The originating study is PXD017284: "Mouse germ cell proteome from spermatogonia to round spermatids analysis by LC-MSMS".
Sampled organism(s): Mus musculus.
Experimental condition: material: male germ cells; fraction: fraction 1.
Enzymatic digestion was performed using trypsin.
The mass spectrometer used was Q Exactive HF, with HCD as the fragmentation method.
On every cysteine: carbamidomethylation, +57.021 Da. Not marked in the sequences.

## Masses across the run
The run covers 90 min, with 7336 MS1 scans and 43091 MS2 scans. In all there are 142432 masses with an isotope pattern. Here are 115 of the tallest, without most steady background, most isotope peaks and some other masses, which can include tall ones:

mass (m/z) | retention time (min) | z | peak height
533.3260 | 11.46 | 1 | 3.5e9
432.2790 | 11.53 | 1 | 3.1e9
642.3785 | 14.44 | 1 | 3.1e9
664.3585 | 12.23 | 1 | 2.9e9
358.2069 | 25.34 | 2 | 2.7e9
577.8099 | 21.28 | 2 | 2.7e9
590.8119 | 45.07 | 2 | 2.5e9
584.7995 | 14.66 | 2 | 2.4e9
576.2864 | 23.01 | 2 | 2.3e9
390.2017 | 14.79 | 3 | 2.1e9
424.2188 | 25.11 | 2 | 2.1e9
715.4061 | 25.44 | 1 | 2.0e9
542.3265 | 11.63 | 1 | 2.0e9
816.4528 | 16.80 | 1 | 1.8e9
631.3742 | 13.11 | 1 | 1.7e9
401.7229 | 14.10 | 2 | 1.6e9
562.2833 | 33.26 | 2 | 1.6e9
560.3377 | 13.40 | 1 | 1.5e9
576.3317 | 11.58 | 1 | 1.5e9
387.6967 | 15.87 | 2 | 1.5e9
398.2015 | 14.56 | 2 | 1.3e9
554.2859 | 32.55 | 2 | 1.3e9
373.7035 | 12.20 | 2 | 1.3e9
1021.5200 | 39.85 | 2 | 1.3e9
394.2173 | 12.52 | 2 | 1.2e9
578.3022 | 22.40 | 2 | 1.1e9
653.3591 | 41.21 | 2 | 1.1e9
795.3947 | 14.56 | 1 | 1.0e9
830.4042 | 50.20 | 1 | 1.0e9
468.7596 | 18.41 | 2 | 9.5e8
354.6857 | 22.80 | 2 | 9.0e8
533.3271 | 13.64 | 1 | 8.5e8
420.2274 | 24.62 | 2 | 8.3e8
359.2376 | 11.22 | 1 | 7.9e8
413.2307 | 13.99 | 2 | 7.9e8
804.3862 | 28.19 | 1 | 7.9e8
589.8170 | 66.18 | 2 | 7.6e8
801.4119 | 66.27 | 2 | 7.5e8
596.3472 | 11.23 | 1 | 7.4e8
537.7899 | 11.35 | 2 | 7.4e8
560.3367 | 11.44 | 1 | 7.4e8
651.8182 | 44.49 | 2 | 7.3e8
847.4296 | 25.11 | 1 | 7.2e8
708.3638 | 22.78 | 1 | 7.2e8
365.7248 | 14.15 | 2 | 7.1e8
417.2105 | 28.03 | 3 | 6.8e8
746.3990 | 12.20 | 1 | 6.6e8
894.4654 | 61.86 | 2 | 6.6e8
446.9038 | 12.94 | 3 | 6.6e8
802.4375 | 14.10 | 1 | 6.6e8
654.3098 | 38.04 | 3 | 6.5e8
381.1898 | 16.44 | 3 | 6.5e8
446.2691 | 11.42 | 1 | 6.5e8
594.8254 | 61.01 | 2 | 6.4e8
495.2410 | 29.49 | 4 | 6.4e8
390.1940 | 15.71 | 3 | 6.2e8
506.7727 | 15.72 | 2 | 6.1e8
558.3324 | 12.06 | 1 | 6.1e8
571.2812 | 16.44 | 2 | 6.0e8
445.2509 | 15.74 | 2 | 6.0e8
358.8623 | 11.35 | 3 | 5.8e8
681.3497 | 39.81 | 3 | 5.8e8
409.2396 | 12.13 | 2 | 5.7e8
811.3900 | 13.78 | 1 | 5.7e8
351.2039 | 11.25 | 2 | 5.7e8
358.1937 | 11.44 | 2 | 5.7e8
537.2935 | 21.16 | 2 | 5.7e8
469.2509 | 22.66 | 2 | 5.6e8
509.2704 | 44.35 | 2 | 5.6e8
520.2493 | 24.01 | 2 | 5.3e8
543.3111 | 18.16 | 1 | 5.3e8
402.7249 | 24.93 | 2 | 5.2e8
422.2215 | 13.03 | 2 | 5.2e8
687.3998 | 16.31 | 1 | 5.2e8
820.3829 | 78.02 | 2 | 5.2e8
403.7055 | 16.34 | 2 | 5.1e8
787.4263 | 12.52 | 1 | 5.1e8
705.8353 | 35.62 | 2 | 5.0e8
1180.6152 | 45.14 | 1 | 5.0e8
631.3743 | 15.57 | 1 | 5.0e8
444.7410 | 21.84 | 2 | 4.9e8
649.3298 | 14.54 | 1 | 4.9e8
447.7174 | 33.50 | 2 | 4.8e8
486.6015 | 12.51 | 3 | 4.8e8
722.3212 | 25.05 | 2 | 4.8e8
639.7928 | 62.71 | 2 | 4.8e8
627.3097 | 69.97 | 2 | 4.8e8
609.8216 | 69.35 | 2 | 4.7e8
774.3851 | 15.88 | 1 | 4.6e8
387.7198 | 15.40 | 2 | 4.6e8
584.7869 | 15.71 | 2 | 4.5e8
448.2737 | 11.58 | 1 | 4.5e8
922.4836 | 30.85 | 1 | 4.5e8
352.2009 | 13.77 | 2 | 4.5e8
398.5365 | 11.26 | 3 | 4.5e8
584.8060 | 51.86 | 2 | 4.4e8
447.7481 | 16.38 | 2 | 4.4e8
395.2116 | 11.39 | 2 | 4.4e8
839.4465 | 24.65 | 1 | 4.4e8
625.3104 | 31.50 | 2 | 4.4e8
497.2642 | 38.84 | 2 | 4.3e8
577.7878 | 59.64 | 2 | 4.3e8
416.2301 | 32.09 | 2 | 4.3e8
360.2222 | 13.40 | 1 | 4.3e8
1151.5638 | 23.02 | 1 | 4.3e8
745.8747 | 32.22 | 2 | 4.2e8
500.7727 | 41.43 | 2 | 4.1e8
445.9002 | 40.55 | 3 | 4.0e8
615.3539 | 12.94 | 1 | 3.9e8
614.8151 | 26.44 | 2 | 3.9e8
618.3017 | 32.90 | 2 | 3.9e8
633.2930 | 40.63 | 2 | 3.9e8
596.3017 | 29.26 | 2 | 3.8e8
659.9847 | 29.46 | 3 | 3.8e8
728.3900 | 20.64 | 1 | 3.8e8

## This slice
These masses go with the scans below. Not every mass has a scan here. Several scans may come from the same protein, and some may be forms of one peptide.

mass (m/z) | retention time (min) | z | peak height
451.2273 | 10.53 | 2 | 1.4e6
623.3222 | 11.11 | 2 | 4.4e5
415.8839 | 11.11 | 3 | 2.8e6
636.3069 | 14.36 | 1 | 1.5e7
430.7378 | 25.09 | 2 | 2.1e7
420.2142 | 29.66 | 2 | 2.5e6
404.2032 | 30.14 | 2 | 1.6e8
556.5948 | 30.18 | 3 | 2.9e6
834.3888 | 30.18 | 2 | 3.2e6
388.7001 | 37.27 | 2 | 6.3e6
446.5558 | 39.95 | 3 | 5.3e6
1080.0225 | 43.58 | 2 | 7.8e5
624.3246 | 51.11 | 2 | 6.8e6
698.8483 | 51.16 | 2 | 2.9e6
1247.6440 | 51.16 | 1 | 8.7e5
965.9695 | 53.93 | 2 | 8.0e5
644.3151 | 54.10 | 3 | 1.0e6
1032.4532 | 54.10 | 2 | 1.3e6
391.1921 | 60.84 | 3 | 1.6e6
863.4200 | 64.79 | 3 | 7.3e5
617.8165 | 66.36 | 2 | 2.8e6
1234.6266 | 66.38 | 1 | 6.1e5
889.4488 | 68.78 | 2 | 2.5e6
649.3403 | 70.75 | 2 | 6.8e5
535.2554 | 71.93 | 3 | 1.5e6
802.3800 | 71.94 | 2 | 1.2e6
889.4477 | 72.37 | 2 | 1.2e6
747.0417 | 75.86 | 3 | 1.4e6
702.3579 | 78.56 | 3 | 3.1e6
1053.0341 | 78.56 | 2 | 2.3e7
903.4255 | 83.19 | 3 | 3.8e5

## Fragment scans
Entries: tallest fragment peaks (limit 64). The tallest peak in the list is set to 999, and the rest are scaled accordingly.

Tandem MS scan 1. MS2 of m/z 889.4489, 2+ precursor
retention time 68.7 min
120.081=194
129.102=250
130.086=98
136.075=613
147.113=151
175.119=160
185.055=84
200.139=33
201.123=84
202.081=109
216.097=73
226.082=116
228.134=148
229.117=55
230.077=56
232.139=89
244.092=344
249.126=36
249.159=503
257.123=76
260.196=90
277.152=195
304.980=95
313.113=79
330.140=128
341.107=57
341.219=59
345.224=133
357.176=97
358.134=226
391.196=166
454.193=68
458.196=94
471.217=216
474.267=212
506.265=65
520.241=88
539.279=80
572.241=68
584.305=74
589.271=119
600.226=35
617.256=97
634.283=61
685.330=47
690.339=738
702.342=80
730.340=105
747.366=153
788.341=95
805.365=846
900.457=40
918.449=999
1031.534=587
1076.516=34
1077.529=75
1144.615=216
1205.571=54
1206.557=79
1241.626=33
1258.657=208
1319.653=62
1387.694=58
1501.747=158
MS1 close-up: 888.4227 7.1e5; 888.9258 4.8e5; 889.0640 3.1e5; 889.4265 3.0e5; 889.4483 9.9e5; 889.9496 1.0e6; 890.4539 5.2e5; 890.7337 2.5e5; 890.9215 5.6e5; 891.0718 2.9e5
Best hit: YINENLIIN[Deamidated]TDELGR
Confidence in the match: secure
Protein: T-complex protein 1 subunit alpha (Tcp1, P11983)
Matched peaks:
918.449 → y8
805.365 → y7
690.339 → y6
136.075 → immonium Y
1031.534 → y9
249.159 → a2
244.092 → NE internal
358.134 → NEN internal
471.217 → INEN internal
1144.615 → y10
474.267 → y4
1258.657 → y11
277.152 → b2
391.196 → b3
175.119 → y1
1501.747 → y13
747.366 → b6
228.134 → IN internal
345.224 → y3
226.082 → NE-H2O internal
730.340 → b6-NH3
357.176 → INE internal
617.256 → b5-NH3
788.341 → y7-NH3
232.139 → y2
520.241 → b4
201.123 → IN[Deamidated]-CO internal
216.097 → NE-CO internal
634.283 → b5
341.219 → NLI internal
1387.694 → y12
229.117 → IN[Deamidated] internal
1241.626 → y11-NH3
200.139 → IN-CO internal

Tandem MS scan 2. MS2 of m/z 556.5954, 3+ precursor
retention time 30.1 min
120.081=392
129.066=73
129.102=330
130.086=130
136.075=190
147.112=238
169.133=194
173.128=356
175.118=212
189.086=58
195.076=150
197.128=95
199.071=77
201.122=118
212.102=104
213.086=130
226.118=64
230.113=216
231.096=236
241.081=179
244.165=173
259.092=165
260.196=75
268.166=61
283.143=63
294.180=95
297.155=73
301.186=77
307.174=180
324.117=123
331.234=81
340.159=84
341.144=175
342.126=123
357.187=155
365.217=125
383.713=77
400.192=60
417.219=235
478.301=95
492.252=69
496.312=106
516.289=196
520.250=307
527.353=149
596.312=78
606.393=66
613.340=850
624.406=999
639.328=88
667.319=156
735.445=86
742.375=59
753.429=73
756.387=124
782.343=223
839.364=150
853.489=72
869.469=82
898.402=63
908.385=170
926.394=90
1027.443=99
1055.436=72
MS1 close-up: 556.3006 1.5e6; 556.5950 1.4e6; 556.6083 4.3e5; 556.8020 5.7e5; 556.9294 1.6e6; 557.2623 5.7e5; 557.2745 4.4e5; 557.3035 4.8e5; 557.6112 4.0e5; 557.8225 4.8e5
Best hit: RAEYFDGSEPVQNR
Confidence in the match: secure
Protein: Pre-mRNA-splicing factor SYF1 (Xab2, Q9DCD2)
Matched peaks:
613.340 → y5
120.081 → immonium F
520.250 → b4
417.219 → y3
782.343 → b6
175.118 → y1
516.289 → y4
136.075 → immonium Y
307.174 → y5^2+
908.385 → b8-H2O
667.319 → b5
357.187 → b3
839.364 → b7
1027.443 → a9
926.394 → b8
340.159 → b3-NH3
596.312 → y5-NH3
1055.436 → b9
492.252 → a4
898.402 → a8
400.192 → y3-NH3
742.375 → y6

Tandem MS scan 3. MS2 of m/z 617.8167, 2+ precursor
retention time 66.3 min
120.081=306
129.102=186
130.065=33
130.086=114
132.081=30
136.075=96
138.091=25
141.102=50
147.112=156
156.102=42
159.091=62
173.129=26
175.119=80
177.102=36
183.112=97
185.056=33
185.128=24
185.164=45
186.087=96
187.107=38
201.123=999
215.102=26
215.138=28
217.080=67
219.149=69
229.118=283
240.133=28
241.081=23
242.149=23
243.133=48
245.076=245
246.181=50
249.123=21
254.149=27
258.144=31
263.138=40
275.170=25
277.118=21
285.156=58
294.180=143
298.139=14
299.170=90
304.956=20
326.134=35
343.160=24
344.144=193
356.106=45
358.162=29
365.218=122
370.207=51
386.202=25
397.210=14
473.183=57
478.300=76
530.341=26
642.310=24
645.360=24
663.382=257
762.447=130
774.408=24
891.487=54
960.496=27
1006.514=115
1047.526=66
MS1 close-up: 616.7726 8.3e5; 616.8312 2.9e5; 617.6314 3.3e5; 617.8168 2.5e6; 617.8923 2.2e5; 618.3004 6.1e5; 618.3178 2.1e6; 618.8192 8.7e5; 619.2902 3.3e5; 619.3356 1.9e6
Best hit: DLDEVGQLAFK
Confidence in the match: secure
Protein: Activating signal cointegrator 1 complex subunit 3 (Ascc3, E9PZJ8)
Matched peaks:
201.123 → a2
120.081 → immonium F
229.118 → b2
663.382 → y6
245.076 → DE internal
344.144 → b3
129.102 → y1-H2O
147.112 → y1
294.180 → y2
762.447 → y7
365.218 → y3
1006.514 → y9
130.086 → y1-NH3
186.087 → GQ internal
299.170 → GQL internal
478.300 → y4
217.080 → DE-CO internal
285.156 → VGQ internal
473.183 → b4
891.487 → y8
370.207 → GQLA internal
326.134 → b3-H2O
358.162 → LDE internal
185.128 → LA internal
242.149 → QL internal

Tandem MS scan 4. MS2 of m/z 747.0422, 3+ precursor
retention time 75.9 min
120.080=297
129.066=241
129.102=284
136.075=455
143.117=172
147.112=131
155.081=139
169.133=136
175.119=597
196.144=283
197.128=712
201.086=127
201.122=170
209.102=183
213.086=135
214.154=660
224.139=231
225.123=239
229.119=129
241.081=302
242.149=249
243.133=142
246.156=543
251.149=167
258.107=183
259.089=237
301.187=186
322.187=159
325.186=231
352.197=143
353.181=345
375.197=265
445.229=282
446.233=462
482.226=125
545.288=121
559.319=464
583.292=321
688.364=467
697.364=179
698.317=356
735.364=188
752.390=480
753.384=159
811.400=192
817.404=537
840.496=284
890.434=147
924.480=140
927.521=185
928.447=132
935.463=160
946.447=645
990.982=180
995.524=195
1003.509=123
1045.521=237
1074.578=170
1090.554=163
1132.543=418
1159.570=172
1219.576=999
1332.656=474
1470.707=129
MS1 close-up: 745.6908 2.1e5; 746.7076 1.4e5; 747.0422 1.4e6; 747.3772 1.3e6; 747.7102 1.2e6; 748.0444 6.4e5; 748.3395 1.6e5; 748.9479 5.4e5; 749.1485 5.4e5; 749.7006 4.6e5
Best hit: QLQESLAHLSSVEEELAEAR
Confidence in the match: secure
Protein: FYVE and coiled-coil domain-containing protein 1 (Fyco1, Q8VDC1)
Matched peaks:
1219.576 → y11
214.154 → a2
946.447 → y8
175.119 → y1
246.156 → y2
817.404 → y7
752.390 → b7-H2O
1332.656 → y12
688.364 → y6
559.319 → y5
446.233 → y4
1132.543 → y10
353.181 → b3-NH3
241.081 → EE-H2O internal
445.229 → b8-H2O^2+
375.197 → y3
242.149 → b2
225.123 → b2-NH3
1045.521 → y9
259.089 → EE internal
224.139 → b2-H2O
735.364 → y13^2+
258.107 → QE internal
209.102 → AH internal
990.982 → y18-NH3^2+
201.122 → SL internal
251.149 → HL internal
1090.554 → b10-NH3
935.463 → y17^2+
322.187 → LAH internal
753.384 → b7-NH3
890.434 → b8-NH3
352.197 → b3-H2O
243.133 → EL internal
928.447 → y8-H2O
229.119 → VE internal
201.086 → AE internal
482.226 → b4-NH3
1003.509 → b9-NH3
545.288 → b10-H2O^2+

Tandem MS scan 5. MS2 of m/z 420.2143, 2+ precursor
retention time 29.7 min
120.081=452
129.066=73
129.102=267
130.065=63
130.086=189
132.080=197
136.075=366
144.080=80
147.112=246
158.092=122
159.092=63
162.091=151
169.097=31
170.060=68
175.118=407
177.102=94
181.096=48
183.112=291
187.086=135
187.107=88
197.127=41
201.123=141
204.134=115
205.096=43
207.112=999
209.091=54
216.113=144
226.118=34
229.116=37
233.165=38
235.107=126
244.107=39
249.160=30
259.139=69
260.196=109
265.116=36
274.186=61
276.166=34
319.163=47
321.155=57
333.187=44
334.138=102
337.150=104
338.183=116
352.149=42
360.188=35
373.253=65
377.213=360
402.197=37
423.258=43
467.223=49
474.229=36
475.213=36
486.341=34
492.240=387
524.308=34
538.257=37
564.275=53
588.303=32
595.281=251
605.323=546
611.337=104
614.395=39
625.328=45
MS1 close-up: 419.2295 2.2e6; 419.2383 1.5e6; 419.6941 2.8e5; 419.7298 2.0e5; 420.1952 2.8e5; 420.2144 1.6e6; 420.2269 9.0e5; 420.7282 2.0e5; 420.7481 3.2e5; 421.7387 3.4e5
Best hit: SFIDTTR
Confidence in the match: secure
Protein: Probable RNA-binding protein 19 (Rbm19, Q8R3C6)
Matched peaks:
207.112 → a2
605.323 → y5
120.081 → immonium F
175.118 → y1
492.240 → y4
377.213 → y3
201.123 → ID-CO internal
235.107 → b2
158.092 → y1-NH3
259.139 → y2-NH3
229.116 → ID internal
475.213 → y4-NH3
474.229 → y4-H2O
360.188 → y3-NH3
276.166 → y2
588.303 → y5-NH3

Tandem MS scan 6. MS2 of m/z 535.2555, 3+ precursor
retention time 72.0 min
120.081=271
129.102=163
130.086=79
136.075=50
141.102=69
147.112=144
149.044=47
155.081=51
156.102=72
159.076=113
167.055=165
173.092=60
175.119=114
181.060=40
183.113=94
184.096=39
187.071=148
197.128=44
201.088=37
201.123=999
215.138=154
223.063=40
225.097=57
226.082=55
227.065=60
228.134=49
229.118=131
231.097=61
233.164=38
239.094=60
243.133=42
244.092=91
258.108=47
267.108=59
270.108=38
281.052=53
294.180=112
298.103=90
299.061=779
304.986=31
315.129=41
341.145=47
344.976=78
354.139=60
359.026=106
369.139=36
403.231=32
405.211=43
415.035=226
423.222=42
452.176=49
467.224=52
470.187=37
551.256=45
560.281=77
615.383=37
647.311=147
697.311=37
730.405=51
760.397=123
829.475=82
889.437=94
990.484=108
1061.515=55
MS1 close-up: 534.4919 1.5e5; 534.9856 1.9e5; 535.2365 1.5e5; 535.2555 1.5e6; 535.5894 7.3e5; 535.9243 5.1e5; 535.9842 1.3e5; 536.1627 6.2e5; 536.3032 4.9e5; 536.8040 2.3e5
Best hit: DLQDAATELSHEFK
Confidence in the match: secure
Protein: FYVE and coiled-coil domain-containing protein 1 (Fyco1, Q8VDC1)
Matched peaks:
201.123 → a2
120.081 → immonium F
129.102 → y1-H2O
647.311 → y5
147.112 → y1
229.118 → b2
760.397 → y6
294.180 → y2
990.484 → y8
889.437 → y7
130.086 → y1-NH3
560.281 → y4
354.139 → SHE internal
1061.515 → y9
467.224 → ELSH internal
258.108 → DAA internal
405.211 → y3-H2O
423.222 → y3
315.129 → QDA internal
697.311 → b7-H2O

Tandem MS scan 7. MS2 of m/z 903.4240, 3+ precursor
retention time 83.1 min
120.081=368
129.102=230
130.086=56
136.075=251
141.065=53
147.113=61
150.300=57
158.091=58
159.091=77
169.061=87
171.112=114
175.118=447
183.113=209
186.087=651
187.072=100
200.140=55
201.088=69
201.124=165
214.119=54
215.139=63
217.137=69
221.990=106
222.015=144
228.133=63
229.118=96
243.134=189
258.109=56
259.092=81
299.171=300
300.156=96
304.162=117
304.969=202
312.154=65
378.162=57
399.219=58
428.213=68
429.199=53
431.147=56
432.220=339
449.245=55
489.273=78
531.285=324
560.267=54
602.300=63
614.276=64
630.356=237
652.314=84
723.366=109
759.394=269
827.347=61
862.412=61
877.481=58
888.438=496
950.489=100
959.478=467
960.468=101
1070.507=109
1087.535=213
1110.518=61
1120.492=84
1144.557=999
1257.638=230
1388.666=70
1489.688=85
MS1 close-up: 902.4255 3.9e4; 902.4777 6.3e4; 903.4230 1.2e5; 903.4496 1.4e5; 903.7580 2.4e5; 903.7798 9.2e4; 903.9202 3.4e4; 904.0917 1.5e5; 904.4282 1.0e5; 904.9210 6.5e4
Best hit: ANLEGEETFEVTMLGQAEEVVQER
Confidence in the match: secure
Protein: T-complex protein 1 subunit alpha (Tcp1, P11983)
Matched peaks:
1144.557 → y10
186.087 → b2
888.438 → y7
959.478 → y8
175.118 → y1
120.081 → immonium F
432.220 → y3
531.285 → y4
299.171 → b3
759.394 → y6
630.356 → y5
1257.638 → y11
1087.535 → y9
183.113 → VT-H2O internal
243.134 → LE internal
201.124 → VT internal
304.162 → y2
171.112 → LG internal
1070.507 → y9-NH3
187.072 → EG internal
300.156 → LEG internal
229.118 → EV internal
169.061 → b2-NH3
259.092 → EE internal
1388.666 → y12
201.088 → AE internal
428.213 → b4
614.276 → b6
215.139 → LE-CO internal
228.133 → NL internal
827.347 → b8-NH3
158.091 → a2
378.162 → ETF internal
258.109 → QE internal
200.140 → NL-CO internal
429.199 → LEGE internal

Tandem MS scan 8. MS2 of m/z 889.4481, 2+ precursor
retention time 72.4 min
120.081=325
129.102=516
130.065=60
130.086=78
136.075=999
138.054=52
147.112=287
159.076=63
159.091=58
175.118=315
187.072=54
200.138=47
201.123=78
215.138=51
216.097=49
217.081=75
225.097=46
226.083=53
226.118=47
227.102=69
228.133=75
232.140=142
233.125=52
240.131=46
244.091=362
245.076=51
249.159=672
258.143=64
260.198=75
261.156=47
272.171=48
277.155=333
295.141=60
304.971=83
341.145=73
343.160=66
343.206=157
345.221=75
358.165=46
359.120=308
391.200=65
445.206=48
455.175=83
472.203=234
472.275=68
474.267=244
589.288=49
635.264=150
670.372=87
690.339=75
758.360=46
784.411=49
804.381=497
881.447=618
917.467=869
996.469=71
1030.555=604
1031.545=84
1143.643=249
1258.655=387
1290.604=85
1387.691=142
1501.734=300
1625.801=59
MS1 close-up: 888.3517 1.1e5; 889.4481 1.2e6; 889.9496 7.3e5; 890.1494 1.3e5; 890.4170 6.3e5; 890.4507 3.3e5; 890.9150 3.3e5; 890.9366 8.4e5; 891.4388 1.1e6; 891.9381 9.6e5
The same precursor as scan 1, but 4 min later. A modification may sit on another residue here, which would move the fragments between the two sites. The peaks in common include that scan's y1, y2, y3, y4, y6, y11, y12 and y13.
Best hit: YINEN[Deamidated]LIINTDELGR
Confidence in the match: secure
Protein: T-complex protein 1 subunit alpha (Tcp1, P11983)
Matched peaks:
136.075 → immonium Y
917.467 → y8
249.159 → a2
1030.555 → y9
804.381 → y7
1258.655 → y11
244.091 → NE internal
277.155 → b2
175.118 → y1
359.120 → NEN[Deamidated] internal
1501.734 → y13
1143.643 → y10
474.267 → y4
472.203 → INEN[Deamidated] internal
635.264 → b5
232.140 → y2
1387.691 → y12
217.081 → TD internal
228.133 → IN internal
690.339 → y6
345.221 → y3
391.200 → b3
226.083 → NE-H2O internal
245.076 → EN[Deamidated] internal
589.288 → y5
216.097 → NT internal
200.138 → IN-CO internal

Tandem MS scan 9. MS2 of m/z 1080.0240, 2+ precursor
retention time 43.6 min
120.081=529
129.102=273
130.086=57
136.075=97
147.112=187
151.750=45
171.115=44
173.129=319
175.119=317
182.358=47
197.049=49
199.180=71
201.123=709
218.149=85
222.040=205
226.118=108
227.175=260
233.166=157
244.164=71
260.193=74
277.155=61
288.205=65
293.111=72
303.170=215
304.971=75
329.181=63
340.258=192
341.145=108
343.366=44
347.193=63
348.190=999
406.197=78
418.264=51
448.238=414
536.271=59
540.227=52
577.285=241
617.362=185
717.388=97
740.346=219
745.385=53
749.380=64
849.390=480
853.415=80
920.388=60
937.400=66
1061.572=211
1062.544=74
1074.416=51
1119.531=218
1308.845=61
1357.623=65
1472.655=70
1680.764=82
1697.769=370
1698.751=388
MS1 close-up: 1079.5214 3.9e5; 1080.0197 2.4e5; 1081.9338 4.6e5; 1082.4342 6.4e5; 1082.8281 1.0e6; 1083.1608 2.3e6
Best hit: SIFIPQDTHSAEDGNQGTIK at M+1
Confidence in the match: secure
Protein: Mitogen-activated protein kinase kinase kinase kinase 3 (Map4k3, Q99JP0)
Matched peaks:
348.190 → b3
201.123 → b2
120.081 → immonium F
849.390 → y16^2+
1697.769 → y16
173.129 → a2
129.102 → y1-H2O
1119.531 → y11
147.112 → y1
226.118 → PQ internal
341.145 → PQD internal
717.388 → y7
260.193 → y2
1472.655 → y14
1357.623 → y13
130.086 → y1-NH3
418.264 → y4

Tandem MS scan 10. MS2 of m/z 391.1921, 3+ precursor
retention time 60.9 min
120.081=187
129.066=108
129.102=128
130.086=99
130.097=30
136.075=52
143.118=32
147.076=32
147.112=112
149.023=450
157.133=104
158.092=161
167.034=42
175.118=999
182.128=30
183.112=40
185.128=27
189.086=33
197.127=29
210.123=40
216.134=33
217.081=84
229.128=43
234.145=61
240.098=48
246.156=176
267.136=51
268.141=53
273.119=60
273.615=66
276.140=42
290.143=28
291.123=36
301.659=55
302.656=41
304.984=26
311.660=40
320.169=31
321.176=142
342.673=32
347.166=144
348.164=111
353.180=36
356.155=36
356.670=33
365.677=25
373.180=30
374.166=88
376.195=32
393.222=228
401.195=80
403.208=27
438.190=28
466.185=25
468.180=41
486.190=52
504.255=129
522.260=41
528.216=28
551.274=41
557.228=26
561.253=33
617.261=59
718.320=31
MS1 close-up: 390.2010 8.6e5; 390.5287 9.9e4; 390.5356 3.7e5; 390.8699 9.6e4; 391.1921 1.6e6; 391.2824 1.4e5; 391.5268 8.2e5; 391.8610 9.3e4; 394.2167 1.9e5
Best hit: EQLAIAEFAR, carrying an aluminium ion in place of three protons (+23.958 Da) at an undetermined site
Confidence in the match: probable
Protein: T-complex protein 1 subunit alpha (Tcp1, P11983)
Matched peaks:
175.118 → y1
393.222 → y3
120.081 → immonium F
246.156 → y2
158.092 → y1-NH3
157.133 → LA-CO internal
401.195 → y7^2+
273.615 → y4^2+
617.261 → y5
240.098 → b2-H2O
229.128 → y2-NH3
353.180 → b3-H2O
356.670 → y6-H2O^2+
376.195 → y3-NH3
528.216 → y4-H2O
185.128 → LA internal
365.677 → y6^2+

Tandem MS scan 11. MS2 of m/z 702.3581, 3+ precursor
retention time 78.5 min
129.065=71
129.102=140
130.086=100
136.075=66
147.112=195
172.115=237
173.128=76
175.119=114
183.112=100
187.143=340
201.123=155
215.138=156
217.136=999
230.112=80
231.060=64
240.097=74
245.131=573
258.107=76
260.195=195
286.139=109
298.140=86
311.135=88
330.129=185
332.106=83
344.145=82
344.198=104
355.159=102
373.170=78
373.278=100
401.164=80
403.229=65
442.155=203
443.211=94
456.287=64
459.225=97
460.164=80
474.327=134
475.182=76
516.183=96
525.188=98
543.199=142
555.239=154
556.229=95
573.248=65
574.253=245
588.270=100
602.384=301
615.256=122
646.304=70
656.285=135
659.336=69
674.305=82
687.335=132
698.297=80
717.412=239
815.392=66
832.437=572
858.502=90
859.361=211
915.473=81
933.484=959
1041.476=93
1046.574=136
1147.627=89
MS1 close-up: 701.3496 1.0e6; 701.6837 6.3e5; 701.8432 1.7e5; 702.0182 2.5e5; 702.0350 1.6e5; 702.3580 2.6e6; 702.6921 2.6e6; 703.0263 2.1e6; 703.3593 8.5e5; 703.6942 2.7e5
Best hit: MLVDDIGDVTITN[Deamidated]DGATILK
Confidence in the match: secure
Protein: T-complex protein 1 subunit alpha (Tcp1, P11983)
Matched peaks:
217.136 → a2
933.484 → y9
245.131 → b2
832.437 → y8
187.143 → y3^2+
602.384 → y6
574.253 → b5
717.412 → y7
147.112 → y1
260.195 → y2
330.129 → VDD internal
215.138 → TI internal
201.123 → VT internal
129.102 → y1-H2O
1046.574 → y10
474.327 → y4
687.335 → b6
286.139 → DIG internal
344.198 → b3
183.112 → VT-H2O internal
373.278 → y3
130.086 → y1-NH3
459.225 → b4
443.211 → LVDD internal
332.106 → TN[Deamidated]D internal
344.145 → DDI internal
915.473 → y9-H2O
401.164 → DDIG internal
230.112 → GAT internal
373.170 → GDVT internal
173.128 → VT-CO internal
129.065 → GA internal
659.336 → a6
231.060 → DD internal

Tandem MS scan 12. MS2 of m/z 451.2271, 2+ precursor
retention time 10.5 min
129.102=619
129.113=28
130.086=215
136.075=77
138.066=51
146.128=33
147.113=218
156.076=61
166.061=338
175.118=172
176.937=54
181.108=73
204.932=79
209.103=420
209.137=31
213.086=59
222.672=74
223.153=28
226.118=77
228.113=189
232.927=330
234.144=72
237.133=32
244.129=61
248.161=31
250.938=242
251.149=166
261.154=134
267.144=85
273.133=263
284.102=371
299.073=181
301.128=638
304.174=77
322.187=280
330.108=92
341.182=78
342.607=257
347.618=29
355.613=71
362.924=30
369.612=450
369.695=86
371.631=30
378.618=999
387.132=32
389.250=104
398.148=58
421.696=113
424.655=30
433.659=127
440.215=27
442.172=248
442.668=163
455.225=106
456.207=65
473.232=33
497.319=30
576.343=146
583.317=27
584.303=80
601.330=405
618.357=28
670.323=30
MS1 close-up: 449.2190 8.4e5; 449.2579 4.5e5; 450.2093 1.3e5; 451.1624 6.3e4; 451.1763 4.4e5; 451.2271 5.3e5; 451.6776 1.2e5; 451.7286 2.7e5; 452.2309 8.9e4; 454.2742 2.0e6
Best hit: YHPDKNK
Confidence in the match: secure
Protein: DnaJ homolog subfamily B member 1 (Dnajb1, Q9QYJ3) (or a close relative)
Matched peaks:
301.128 → b2
129.102 → y1-H2O
601.330 → y5
273.133 → a2
147.113 → y1
130.086 → y1-NH3
261.154 → y2
455.225 → PDKN internal
389.250 → y3
369.695 → y6^2+
584.303 → y5-NH3
341.182 → PDK internal
136.075 → immonium Y
244.129 → y2-NH3
583.317 → y5-H2O

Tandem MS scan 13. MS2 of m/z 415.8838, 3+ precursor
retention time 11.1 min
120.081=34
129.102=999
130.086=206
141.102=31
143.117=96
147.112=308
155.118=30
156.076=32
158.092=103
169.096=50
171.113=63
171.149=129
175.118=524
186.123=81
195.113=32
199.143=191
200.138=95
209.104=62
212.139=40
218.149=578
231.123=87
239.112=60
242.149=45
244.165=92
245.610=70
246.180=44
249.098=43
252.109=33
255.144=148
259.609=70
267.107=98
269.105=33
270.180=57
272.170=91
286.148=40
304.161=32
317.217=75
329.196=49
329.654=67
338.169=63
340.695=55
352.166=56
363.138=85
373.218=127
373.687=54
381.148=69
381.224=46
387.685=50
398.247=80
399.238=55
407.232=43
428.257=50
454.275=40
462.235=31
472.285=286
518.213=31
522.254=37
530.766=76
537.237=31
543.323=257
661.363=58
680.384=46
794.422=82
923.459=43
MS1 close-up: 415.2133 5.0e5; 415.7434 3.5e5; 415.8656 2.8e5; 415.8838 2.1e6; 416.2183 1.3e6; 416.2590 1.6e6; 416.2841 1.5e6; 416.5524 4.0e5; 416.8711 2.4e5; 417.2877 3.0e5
Best hit: GKHENHAVTPR
Confidence in the match: secure
Protein: Activating signal cointegrator 1 complex subunit 3 (Ascc3, E9PZJ8)
Matched peaks:
175.118 → y1
472.285 → y4
543.323 → y5
255.144 → y2-NH3
373.218 → y3
158.092 → y1-NH3
272.170 → y2
363.138 → HEN-H2O internal
794.422 → y7
186.123 → b2
530.766 → y9^2+
381.148 → HEN internal
352.166 → b6^2+
340.695 → y6^2+
169.096 → b2-NH3
387.685 → b7^2+
680.384 → y6
923.459 → y8
454.275 → y4-H2O
522.254 → y9-NH3^2+
462.235 → y8^2+
518.213 → HENH internal

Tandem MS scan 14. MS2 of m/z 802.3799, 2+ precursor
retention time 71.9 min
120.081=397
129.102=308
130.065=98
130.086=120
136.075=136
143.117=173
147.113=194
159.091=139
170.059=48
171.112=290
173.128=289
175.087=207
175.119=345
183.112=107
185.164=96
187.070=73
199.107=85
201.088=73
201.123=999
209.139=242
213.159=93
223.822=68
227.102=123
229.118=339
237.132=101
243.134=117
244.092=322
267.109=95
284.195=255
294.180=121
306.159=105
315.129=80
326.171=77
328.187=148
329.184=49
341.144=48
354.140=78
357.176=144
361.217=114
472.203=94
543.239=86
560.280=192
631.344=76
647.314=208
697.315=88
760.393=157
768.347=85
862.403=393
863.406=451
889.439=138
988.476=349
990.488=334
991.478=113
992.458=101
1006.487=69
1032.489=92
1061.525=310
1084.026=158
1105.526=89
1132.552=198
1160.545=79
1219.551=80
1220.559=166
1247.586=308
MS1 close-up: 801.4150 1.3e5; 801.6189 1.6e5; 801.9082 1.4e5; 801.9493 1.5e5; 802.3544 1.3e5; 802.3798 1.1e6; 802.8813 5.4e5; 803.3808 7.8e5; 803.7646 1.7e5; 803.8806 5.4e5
The same neutral mass as scan 6, in a different charge state and at about the same time. Shared peaks include scan 6's y1, y2, y4, y5, y6, y7, y8 and y9.
Best hit: DLQDAATELSHEFK
Confidence in the match: secure
Protein: FYVE and coiled-coil domain-containing protein 1 (Fyco1, Q8VDC1)
Matched peaks:
201.123 → a2
120.081 → immonium F
229.118 → b2
990.488 → y8
1061.525 → y9
129.102 → y1-H2O
1247.586 → y11
647.314 → y5
1132.552 → y10
147.113 → y1
560.280 → y4
760.393 → y6
357.176 → b3
889.439 → y7
294.180 → y2
130.086 → y1-NH3
472.203 → b4
697.315 → b7-H2O
543.239 → b5
315.129 → QDA internal
354.140 → SHE internal
329.184 → a3

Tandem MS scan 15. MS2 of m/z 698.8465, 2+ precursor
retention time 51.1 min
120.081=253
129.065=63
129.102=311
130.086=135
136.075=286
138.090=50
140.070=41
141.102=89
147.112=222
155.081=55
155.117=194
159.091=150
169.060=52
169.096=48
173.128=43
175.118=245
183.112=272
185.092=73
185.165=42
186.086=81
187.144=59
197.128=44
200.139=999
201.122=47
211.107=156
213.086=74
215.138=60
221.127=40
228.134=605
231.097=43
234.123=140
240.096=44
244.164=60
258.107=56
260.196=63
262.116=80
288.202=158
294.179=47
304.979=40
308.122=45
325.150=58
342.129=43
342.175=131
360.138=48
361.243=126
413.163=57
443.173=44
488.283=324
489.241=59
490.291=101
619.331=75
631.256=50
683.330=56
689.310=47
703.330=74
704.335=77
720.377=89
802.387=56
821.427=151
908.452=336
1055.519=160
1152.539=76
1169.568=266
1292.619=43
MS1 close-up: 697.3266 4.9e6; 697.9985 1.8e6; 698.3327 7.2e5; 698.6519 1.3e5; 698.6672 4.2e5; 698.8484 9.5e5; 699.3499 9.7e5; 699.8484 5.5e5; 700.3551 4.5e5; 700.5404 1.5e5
Best hit: NLNFSTTEETLK
Confidence in the match: secure
Protein: Probable RNA-binding protein 19 (Rbm19, Q8R3C6)
Matched peaks:
200.139 → a2
228.134 → b2
908.452 → y8
129.102 → y1-H2O
1169.568 → y10
120.081 → immonium F
147.112 → y1
1055.519 → y9
211.107 → b2-NH3
821.427 → y7
234.123 → NF-CO internal
130.086 → y1-NH3
342.175 → b3
361.243 → y3
490.291 → y4
720.377 → y6
262.116 → NF internal
1152.539 → y10-NH3
619.331 → y5
213.086 → TE-H2O internal
260.196 → y2
215.138 → TL internal
489.241 → b4
187.144 → TL-CO internal
325.150 → b3-NH3
360.138 → TEE internal
197.128 → TL-H2O internal
342.129 → TEE-H2O internal
231.097 → TE internal

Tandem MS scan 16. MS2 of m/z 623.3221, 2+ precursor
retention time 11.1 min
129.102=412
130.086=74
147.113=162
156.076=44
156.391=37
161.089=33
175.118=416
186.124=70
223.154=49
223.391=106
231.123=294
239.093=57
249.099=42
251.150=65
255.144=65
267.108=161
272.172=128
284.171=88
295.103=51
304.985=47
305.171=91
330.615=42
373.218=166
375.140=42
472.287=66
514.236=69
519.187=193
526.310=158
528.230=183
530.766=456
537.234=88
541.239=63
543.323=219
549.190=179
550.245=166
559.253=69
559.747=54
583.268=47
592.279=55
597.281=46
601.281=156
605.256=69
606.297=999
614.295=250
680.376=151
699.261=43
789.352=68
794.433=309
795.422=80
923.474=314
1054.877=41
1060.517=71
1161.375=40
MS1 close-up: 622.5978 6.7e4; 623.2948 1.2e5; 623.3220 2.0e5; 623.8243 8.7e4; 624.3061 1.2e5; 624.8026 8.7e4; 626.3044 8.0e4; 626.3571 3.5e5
The same neutral mass as scan 13, at another charge and at about the same time. Shared peaks include that scan's y2, y3, y4, y5, y6, y7, y8 and y9^2+.
Best hit: GKHENHAVTPR
Confidence in the match: secure
Protein: Activating signal cointegrator 1 complex subunit 3 (Ascc3, E9PZJ8)
Matched peaks:
530.766 → y9^2+
175.118 → y1
923.474 → y8
794.433 → y7
543.323 → y5
373.218 → y3
680.376 → y6
272.172 → y2
305.171 → b3-H2O
1060.517 → y9
186.124 → b2
472.287 → y4
255.144 → y2-NH3

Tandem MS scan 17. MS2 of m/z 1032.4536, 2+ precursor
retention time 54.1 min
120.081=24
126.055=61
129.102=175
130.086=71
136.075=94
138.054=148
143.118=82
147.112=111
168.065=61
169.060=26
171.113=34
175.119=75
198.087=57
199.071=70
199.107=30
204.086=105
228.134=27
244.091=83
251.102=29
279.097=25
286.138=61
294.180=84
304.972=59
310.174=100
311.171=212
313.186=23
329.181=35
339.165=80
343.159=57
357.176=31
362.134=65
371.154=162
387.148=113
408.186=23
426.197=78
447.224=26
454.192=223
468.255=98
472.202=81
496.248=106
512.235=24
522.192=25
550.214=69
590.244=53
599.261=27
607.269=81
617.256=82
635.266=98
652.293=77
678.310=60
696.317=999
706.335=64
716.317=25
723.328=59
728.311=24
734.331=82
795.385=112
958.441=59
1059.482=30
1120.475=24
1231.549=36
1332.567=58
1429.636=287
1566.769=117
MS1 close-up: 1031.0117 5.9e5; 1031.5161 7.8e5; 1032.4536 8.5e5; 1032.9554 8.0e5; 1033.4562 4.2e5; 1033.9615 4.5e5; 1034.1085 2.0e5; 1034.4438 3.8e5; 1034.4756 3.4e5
Best hit: EGGIDYPTGDTYVPSSDYK
Confidence in the match: secure
Protein: Cyclin-dependent kinase 13 (Cdk13, Q69ZA1)
Matched peaks:
696.317 → y6
1429.636 → y13
454.192 → b5-H2O
129.102 → y1-H2O
371.154 → PTGD internal
387.148 → PSSD internal
795.385 → y7
147.112 → y1
310.174 → y2
635.266 → b6
136.075 → immonium Y
244.091 → b3
143.118 → GI-CO internal
617.256 → b6-H2O
472.202 → b5
607.269 → y11-H2O^2+
339.165 → b4-H2O
130.086 → y1-NH3
550.214 → PSSDY internal
286.138 → GID internal
678.310 → y6-H2O
958.441 → y8
343.159 → GGID internal
1231.549 → y11
329.181 → a4
171.113 → GI internal
357.176 → b4
1059.482 → y9
199.107 → PT internal
251.102 → DY-CO internal
228.134 → GGI internal
599.261 → y5
169.060 → b2-H2O
447.224 → YVPS internal
279.097 → DY internal
512.235 → y4

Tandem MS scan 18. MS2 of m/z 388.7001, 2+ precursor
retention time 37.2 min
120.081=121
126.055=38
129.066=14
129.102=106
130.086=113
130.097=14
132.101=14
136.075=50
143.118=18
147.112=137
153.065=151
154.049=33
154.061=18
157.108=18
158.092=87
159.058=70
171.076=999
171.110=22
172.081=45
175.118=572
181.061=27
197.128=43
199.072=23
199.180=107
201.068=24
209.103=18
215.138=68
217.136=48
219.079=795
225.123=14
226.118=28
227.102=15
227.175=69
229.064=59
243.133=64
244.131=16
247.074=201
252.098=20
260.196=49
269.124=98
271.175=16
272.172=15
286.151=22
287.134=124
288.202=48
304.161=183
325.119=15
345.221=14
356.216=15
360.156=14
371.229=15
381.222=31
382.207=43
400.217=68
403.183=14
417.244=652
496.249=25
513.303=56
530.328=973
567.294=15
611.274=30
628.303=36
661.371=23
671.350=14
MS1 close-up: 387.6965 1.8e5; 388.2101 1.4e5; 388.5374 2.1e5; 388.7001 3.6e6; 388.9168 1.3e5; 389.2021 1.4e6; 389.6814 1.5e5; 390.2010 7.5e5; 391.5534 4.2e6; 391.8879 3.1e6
Best hit: DMASKPK
Confidence in the match: uncertain
Protein: Cochlin (Coch, Q62507), if the peptide is right
Matched peaks:
530.328 → y5
219.079 → a2
247.074 → b2
147.112 → y1
130.086 → y1-NH3
129.102 → y1-H2O
229.064 → b2-H2O
513.303 → y5-NH3
661.371 → y6

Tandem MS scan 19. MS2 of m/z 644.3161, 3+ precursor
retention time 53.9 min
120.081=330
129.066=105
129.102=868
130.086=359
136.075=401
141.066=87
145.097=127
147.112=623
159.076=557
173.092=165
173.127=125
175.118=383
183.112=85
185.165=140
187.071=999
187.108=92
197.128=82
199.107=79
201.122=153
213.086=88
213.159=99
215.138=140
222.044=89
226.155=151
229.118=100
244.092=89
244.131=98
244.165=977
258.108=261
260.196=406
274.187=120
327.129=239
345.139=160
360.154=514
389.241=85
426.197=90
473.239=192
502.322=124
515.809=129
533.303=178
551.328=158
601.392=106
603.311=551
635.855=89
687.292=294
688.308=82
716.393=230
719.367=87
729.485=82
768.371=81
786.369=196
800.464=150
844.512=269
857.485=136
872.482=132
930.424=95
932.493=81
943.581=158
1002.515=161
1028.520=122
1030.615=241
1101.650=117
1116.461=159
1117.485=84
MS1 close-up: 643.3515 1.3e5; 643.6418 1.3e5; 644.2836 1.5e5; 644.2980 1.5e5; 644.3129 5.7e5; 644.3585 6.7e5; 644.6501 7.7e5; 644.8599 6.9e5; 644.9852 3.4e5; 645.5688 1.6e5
Best hit: KAGEDGEVSGEGVLPFDPK
Confidence in the match: secure
Protein: Activating signal cointegrator 1 complex subunit 3 (Ascc3, E9PZJ8)
Matched peaks:
244.165 → y2
129.102 → y1-H2O
147.112 → y1
603.311 → y5
360.154 → PFD internal
130.086 → y1-NH3
120.081 → b3-H2O^2+
687.292 → b7
258.108 → AGE internal
716.393 → y6
786.369 → b8
473.239 → LPFD internal
1116.461 → b12
226.155 → y2-H2O
872.482 → y8
930.424 → b10
244.092 → GEG internal
183.112 → b2-NH3

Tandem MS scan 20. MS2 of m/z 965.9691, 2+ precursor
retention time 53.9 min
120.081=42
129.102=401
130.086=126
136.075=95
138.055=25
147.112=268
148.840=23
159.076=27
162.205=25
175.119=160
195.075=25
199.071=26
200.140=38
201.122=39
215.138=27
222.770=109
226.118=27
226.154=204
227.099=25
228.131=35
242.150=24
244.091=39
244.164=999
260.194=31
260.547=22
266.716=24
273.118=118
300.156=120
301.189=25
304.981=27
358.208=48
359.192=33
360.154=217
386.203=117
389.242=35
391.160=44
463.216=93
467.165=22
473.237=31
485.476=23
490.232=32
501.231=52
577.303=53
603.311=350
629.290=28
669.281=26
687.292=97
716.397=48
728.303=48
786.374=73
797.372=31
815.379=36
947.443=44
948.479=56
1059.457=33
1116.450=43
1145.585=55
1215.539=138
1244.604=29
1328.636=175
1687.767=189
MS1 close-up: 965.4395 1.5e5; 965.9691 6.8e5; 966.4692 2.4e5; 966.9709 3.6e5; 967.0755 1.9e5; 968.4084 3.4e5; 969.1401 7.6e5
Same neutral mass as scan 19, in a different charge state and at about the same time. The peaks in common include that scan's b7, b8, y1, y2, y5 and y6.
Best hit: KAGEDGEVSGEGVLPFDPK
Confidence in the match: secure
Protein: Activating signal cointegrator 1 complex subunit 3 (Ascc3, E9PZJ8)
Matched peaks:
244.164 → y2
129.102 → y1-H2O
603.311 → y5
147.112 → y1
360.154 → PFD internal
226.154 → y2-H2O
1687.767 → b17
1328.636 → b14
1215.539 → b13
130.086 → y1-NH3
386.203 → b4
687.292 → b7
786.374 → b8
1145.585 → y11
501.231 → b5
358.208 → a4
716.397 → y6
120.081 → immonium F
244.091 → GEG internal
200.140 → b2
1059.457 → b11
359.192 → y3
473.237 → a5
669.281 → b7-H2O

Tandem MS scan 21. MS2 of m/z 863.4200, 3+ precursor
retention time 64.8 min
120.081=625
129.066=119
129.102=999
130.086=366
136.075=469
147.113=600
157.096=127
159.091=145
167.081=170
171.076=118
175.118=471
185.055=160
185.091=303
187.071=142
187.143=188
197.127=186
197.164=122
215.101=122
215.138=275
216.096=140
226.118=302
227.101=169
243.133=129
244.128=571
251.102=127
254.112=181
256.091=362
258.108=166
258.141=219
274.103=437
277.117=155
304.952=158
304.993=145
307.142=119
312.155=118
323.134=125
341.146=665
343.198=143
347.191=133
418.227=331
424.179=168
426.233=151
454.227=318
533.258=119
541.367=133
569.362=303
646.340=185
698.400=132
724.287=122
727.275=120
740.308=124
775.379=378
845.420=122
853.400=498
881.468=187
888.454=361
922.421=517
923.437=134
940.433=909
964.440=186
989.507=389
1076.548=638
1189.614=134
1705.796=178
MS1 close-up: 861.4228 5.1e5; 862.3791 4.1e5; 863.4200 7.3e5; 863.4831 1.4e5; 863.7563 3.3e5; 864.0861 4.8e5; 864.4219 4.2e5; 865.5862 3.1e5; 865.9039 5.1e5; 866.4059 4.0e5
Best hit: VVSHDDSLSPSSSTLSTLELDAAEK
Confidence in the match: secure
Protein: Myocardin-related transcription factor B (Mrtfb, P59759)
Matched peaks:
129.102 → y1-H2O
940.433 → b9
1076.548 → y10
147.113 → y1
922.421 → b9-H2O
853.400 → b8
989.507 → y9
775.379 → y7
130.086 → y1-NH3
888.454 → y8
418.227 → y4
258.141 → y2-H2O
646.340 → y6
258.108 → DAA internal
1189.614 → y11
347.191 → y3
740.308 → b7
533.258 → y5

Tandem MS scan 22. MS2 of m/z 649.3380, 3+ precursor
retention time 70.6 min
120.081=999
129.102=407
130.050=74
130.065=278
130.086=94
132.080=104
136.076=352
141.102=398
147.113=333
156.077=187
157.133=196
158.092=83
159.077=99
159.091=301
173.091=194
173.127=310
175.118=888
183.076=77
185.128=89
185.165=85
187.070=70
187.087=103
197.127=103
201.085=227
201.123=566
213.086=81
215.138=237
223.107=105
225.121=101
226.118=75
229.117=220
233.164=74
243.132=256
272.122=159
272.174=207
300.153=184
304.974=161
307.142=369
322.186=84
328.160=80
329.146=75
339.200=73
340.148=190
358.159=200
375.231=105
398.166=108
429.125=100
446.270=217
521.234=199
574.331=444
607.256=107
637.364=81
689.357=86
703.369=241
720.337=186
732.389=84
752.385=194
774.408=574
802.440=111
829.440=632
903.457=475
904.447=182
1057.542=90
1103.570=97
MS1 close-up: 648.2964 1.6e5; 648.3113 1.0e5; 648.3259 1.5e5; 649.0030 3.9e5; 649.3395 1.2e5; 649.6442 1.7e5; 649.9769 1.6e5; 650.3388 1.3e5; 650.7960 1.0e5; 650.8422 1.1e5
Best hit: EAAIQGSLASLEAEQASIR at M+2
Confidence in the match: secure
Protein: FYVE and coiled-coil domain-containing protein 1 (Fyco1, Q8VDC1)
Matched peaks:
175.118 → y1
774.408 → y7
903.457 → y8
574.331 → y5
703.369 → y6
201.085 → b2
446.270 → y4
173.091 → a2
752.385 → b8-H2O
272.122 → b3
375.231 → y3
1103.570 → y10
158.092 → y1-NH3
183.076 → b2-H2O
329.146 → AEQ internal

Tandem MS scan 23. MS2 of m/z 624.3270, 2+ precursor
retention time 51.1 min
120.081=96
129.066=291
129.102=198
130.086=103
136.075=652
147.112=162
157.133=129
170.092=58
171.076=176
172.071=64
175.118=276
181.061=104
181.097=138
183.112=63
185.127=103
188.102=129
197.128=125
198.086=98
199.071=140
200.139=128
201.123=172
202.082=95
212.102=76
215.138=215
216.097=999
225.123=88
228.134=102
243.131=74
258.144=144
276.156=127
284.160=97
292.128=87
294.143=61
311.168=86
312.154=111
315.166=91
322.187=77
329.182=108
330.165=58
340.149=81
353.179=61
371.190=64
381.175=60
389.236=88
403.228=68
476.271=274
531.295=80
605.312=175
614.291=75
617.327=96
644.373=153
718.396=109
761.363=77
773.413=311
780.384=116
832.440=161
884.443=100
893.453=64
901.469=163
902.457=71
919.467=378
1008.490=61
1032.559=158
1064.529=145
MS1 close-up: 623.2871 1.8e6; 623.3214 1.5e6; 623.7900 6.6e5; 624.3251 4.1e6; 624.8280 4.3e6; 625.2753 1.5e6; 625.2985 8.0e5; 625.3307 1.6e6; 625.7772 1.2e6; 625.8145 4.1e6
Best hit: TNLSNLESLEK
Confidence in the match: secure
Protein: Nucleolar protein 8 (Nol8, Q3UHX0)
Matched peaks:
216.097 → b2
919.467 → y8
476.271 → y4
215.138 → LE-CO internal
129.102 → y1-H2O
605.312 → y5
201.123 → LS internal
901.469 → y8-H2O
147.112 → y1
832.440 → y7
1032.559 → y9
258.144 → y2-H2O
199.071 → b2-NH3
188.102 → a2
200.139 → NL-CO internal
276.156 → y2
312.154 → b3-NH3
718.396 → y6
329.182 → b3
130.086 → y1-NH3
228.134 → NL internal
198.086 → b2-H2O
202.082 → SN internal
315.166 → NLS internal
389.236 → y3
225.123 → LE-H2O internal
311.168 → b3-H2O
243.131 → LE internal
183.112 → LS-H2O internal
330.165 → LES internal

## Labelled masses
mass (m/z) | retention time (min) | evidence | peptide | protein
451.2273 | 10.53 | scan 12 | YHPDKNK | Dnajb1 (or a close relative)
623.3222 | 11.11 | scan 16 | GKHENHAVTPR | Ascc3
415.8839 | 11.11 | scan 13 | GKHENHAVTPR | Ascc3
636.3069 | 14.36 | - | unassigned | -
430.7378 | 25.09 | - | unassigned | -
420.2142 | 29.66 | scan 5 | SFIDTTR | Rbm19
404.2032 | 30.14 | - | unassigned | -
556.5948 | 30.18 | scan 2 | RAEYFDGSEPVQNR | Xab2
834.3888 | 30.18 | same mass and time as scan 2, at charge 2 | RAEYFDGSEPVQNR | Xab2
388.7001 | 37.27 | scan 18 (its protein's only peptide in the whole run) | DMASKPK (only a guess) | Coch, if the peptide is right (rests on one peptide)
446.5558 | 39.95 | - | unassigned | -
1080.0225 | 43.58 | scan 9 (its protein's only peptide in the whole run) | SIFIPQDTHSAEDGNQGTIK at M+1 | Map4k3 (rests on one peptide)
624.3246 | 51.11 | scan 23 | TNLSNLESLEK | Nol8
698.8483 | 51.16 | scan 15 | NLNFSTTEETLK | Rbm19
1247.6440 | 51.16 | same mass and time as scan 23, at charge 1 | TNLSNLESLEK | Nol8
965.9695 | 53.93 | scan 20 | KAGEDGEVSGEGVLPFDPK | Ascc3
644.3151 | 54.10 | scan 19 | KAGEDGEVSGEGVLPFDPK | Ascc3
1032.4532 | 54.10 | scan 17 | EGGIDYPTGDTYVPSSDYK | Cdk13
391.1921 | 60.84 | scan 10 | EQLAIAEFAR, carrying an aluminium ion in place of three protons (+23.958 Da) at an undetermined site | Tcp1
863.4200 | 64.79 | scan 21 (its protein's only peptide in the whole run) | VVSHDDSLSPSSSTLSTLELDAAEK | Mrtfb (rests on one peptide)
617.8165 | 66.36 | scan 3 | DLDEVGQLAFK | Ascc3
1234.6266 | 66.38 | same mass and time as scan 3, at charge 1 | DLDEVGQLAFK | Ascc3
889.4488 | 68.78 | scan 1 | YINENLIIN[Deamidated]TDELGR | Tcp1
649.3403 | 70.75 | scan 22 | EAAIQGSLASLEAEQASIR at M+2 | Fyco1
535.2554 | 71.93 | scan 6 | DLQDAATELSHEFK | Fyco1
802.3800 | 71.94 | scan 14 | DLQDAATELSHEFK | Fyco1
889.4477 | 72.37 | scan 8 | YINEN[Deamidated]LIINTDELGR | Tcp1
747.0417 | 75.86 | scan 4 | QLQESLAHLSSVEEELAEAR | Fyco1
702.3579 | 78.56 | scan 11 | MLVDDIGDVTITN[Deamidated]DGATILK | Tcp1
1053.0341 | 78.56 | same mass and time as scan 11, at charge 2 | MLVDDIGDVTITN[Deamidated]DGATILK | Tcp1
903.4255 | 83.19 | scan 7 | ANLEGEETFEVTMLGQAEEVVQER | Tcp1

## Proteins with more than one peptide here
- Scans 1, 7, 8, 10 and 11: 4 peptides of T-complex protein 1 subunit alpha (Tcp1, P11983). These scans cover residues 44-63, 131-145, 332-355 and 434-443 of its 556 residues.
- Scans 3, 13, 16, 19 and 20: 3 peptides of Activating signal cointegrator 1 complex subunit 3 (Ascc3, E9PZJ8). These scans cover residues 353-371, 463-473 and 2097-2107 of its 2198 residues.
- Scans 4, 6, 14 and 22: 3 peptides of FYVE and coiled-coil domain-containing protein 1 (Fyco1, Q8VDC1). These scans cover residues 16-29, 463-482 and 617-635 of its 1437 residues.
- Scans 5 and 15: 2 peptides of Probable RNA-binding protein 19 (Rbm19, Q8R3C6). These scans cover residues 65-71 and 728-739 of its 952 residues.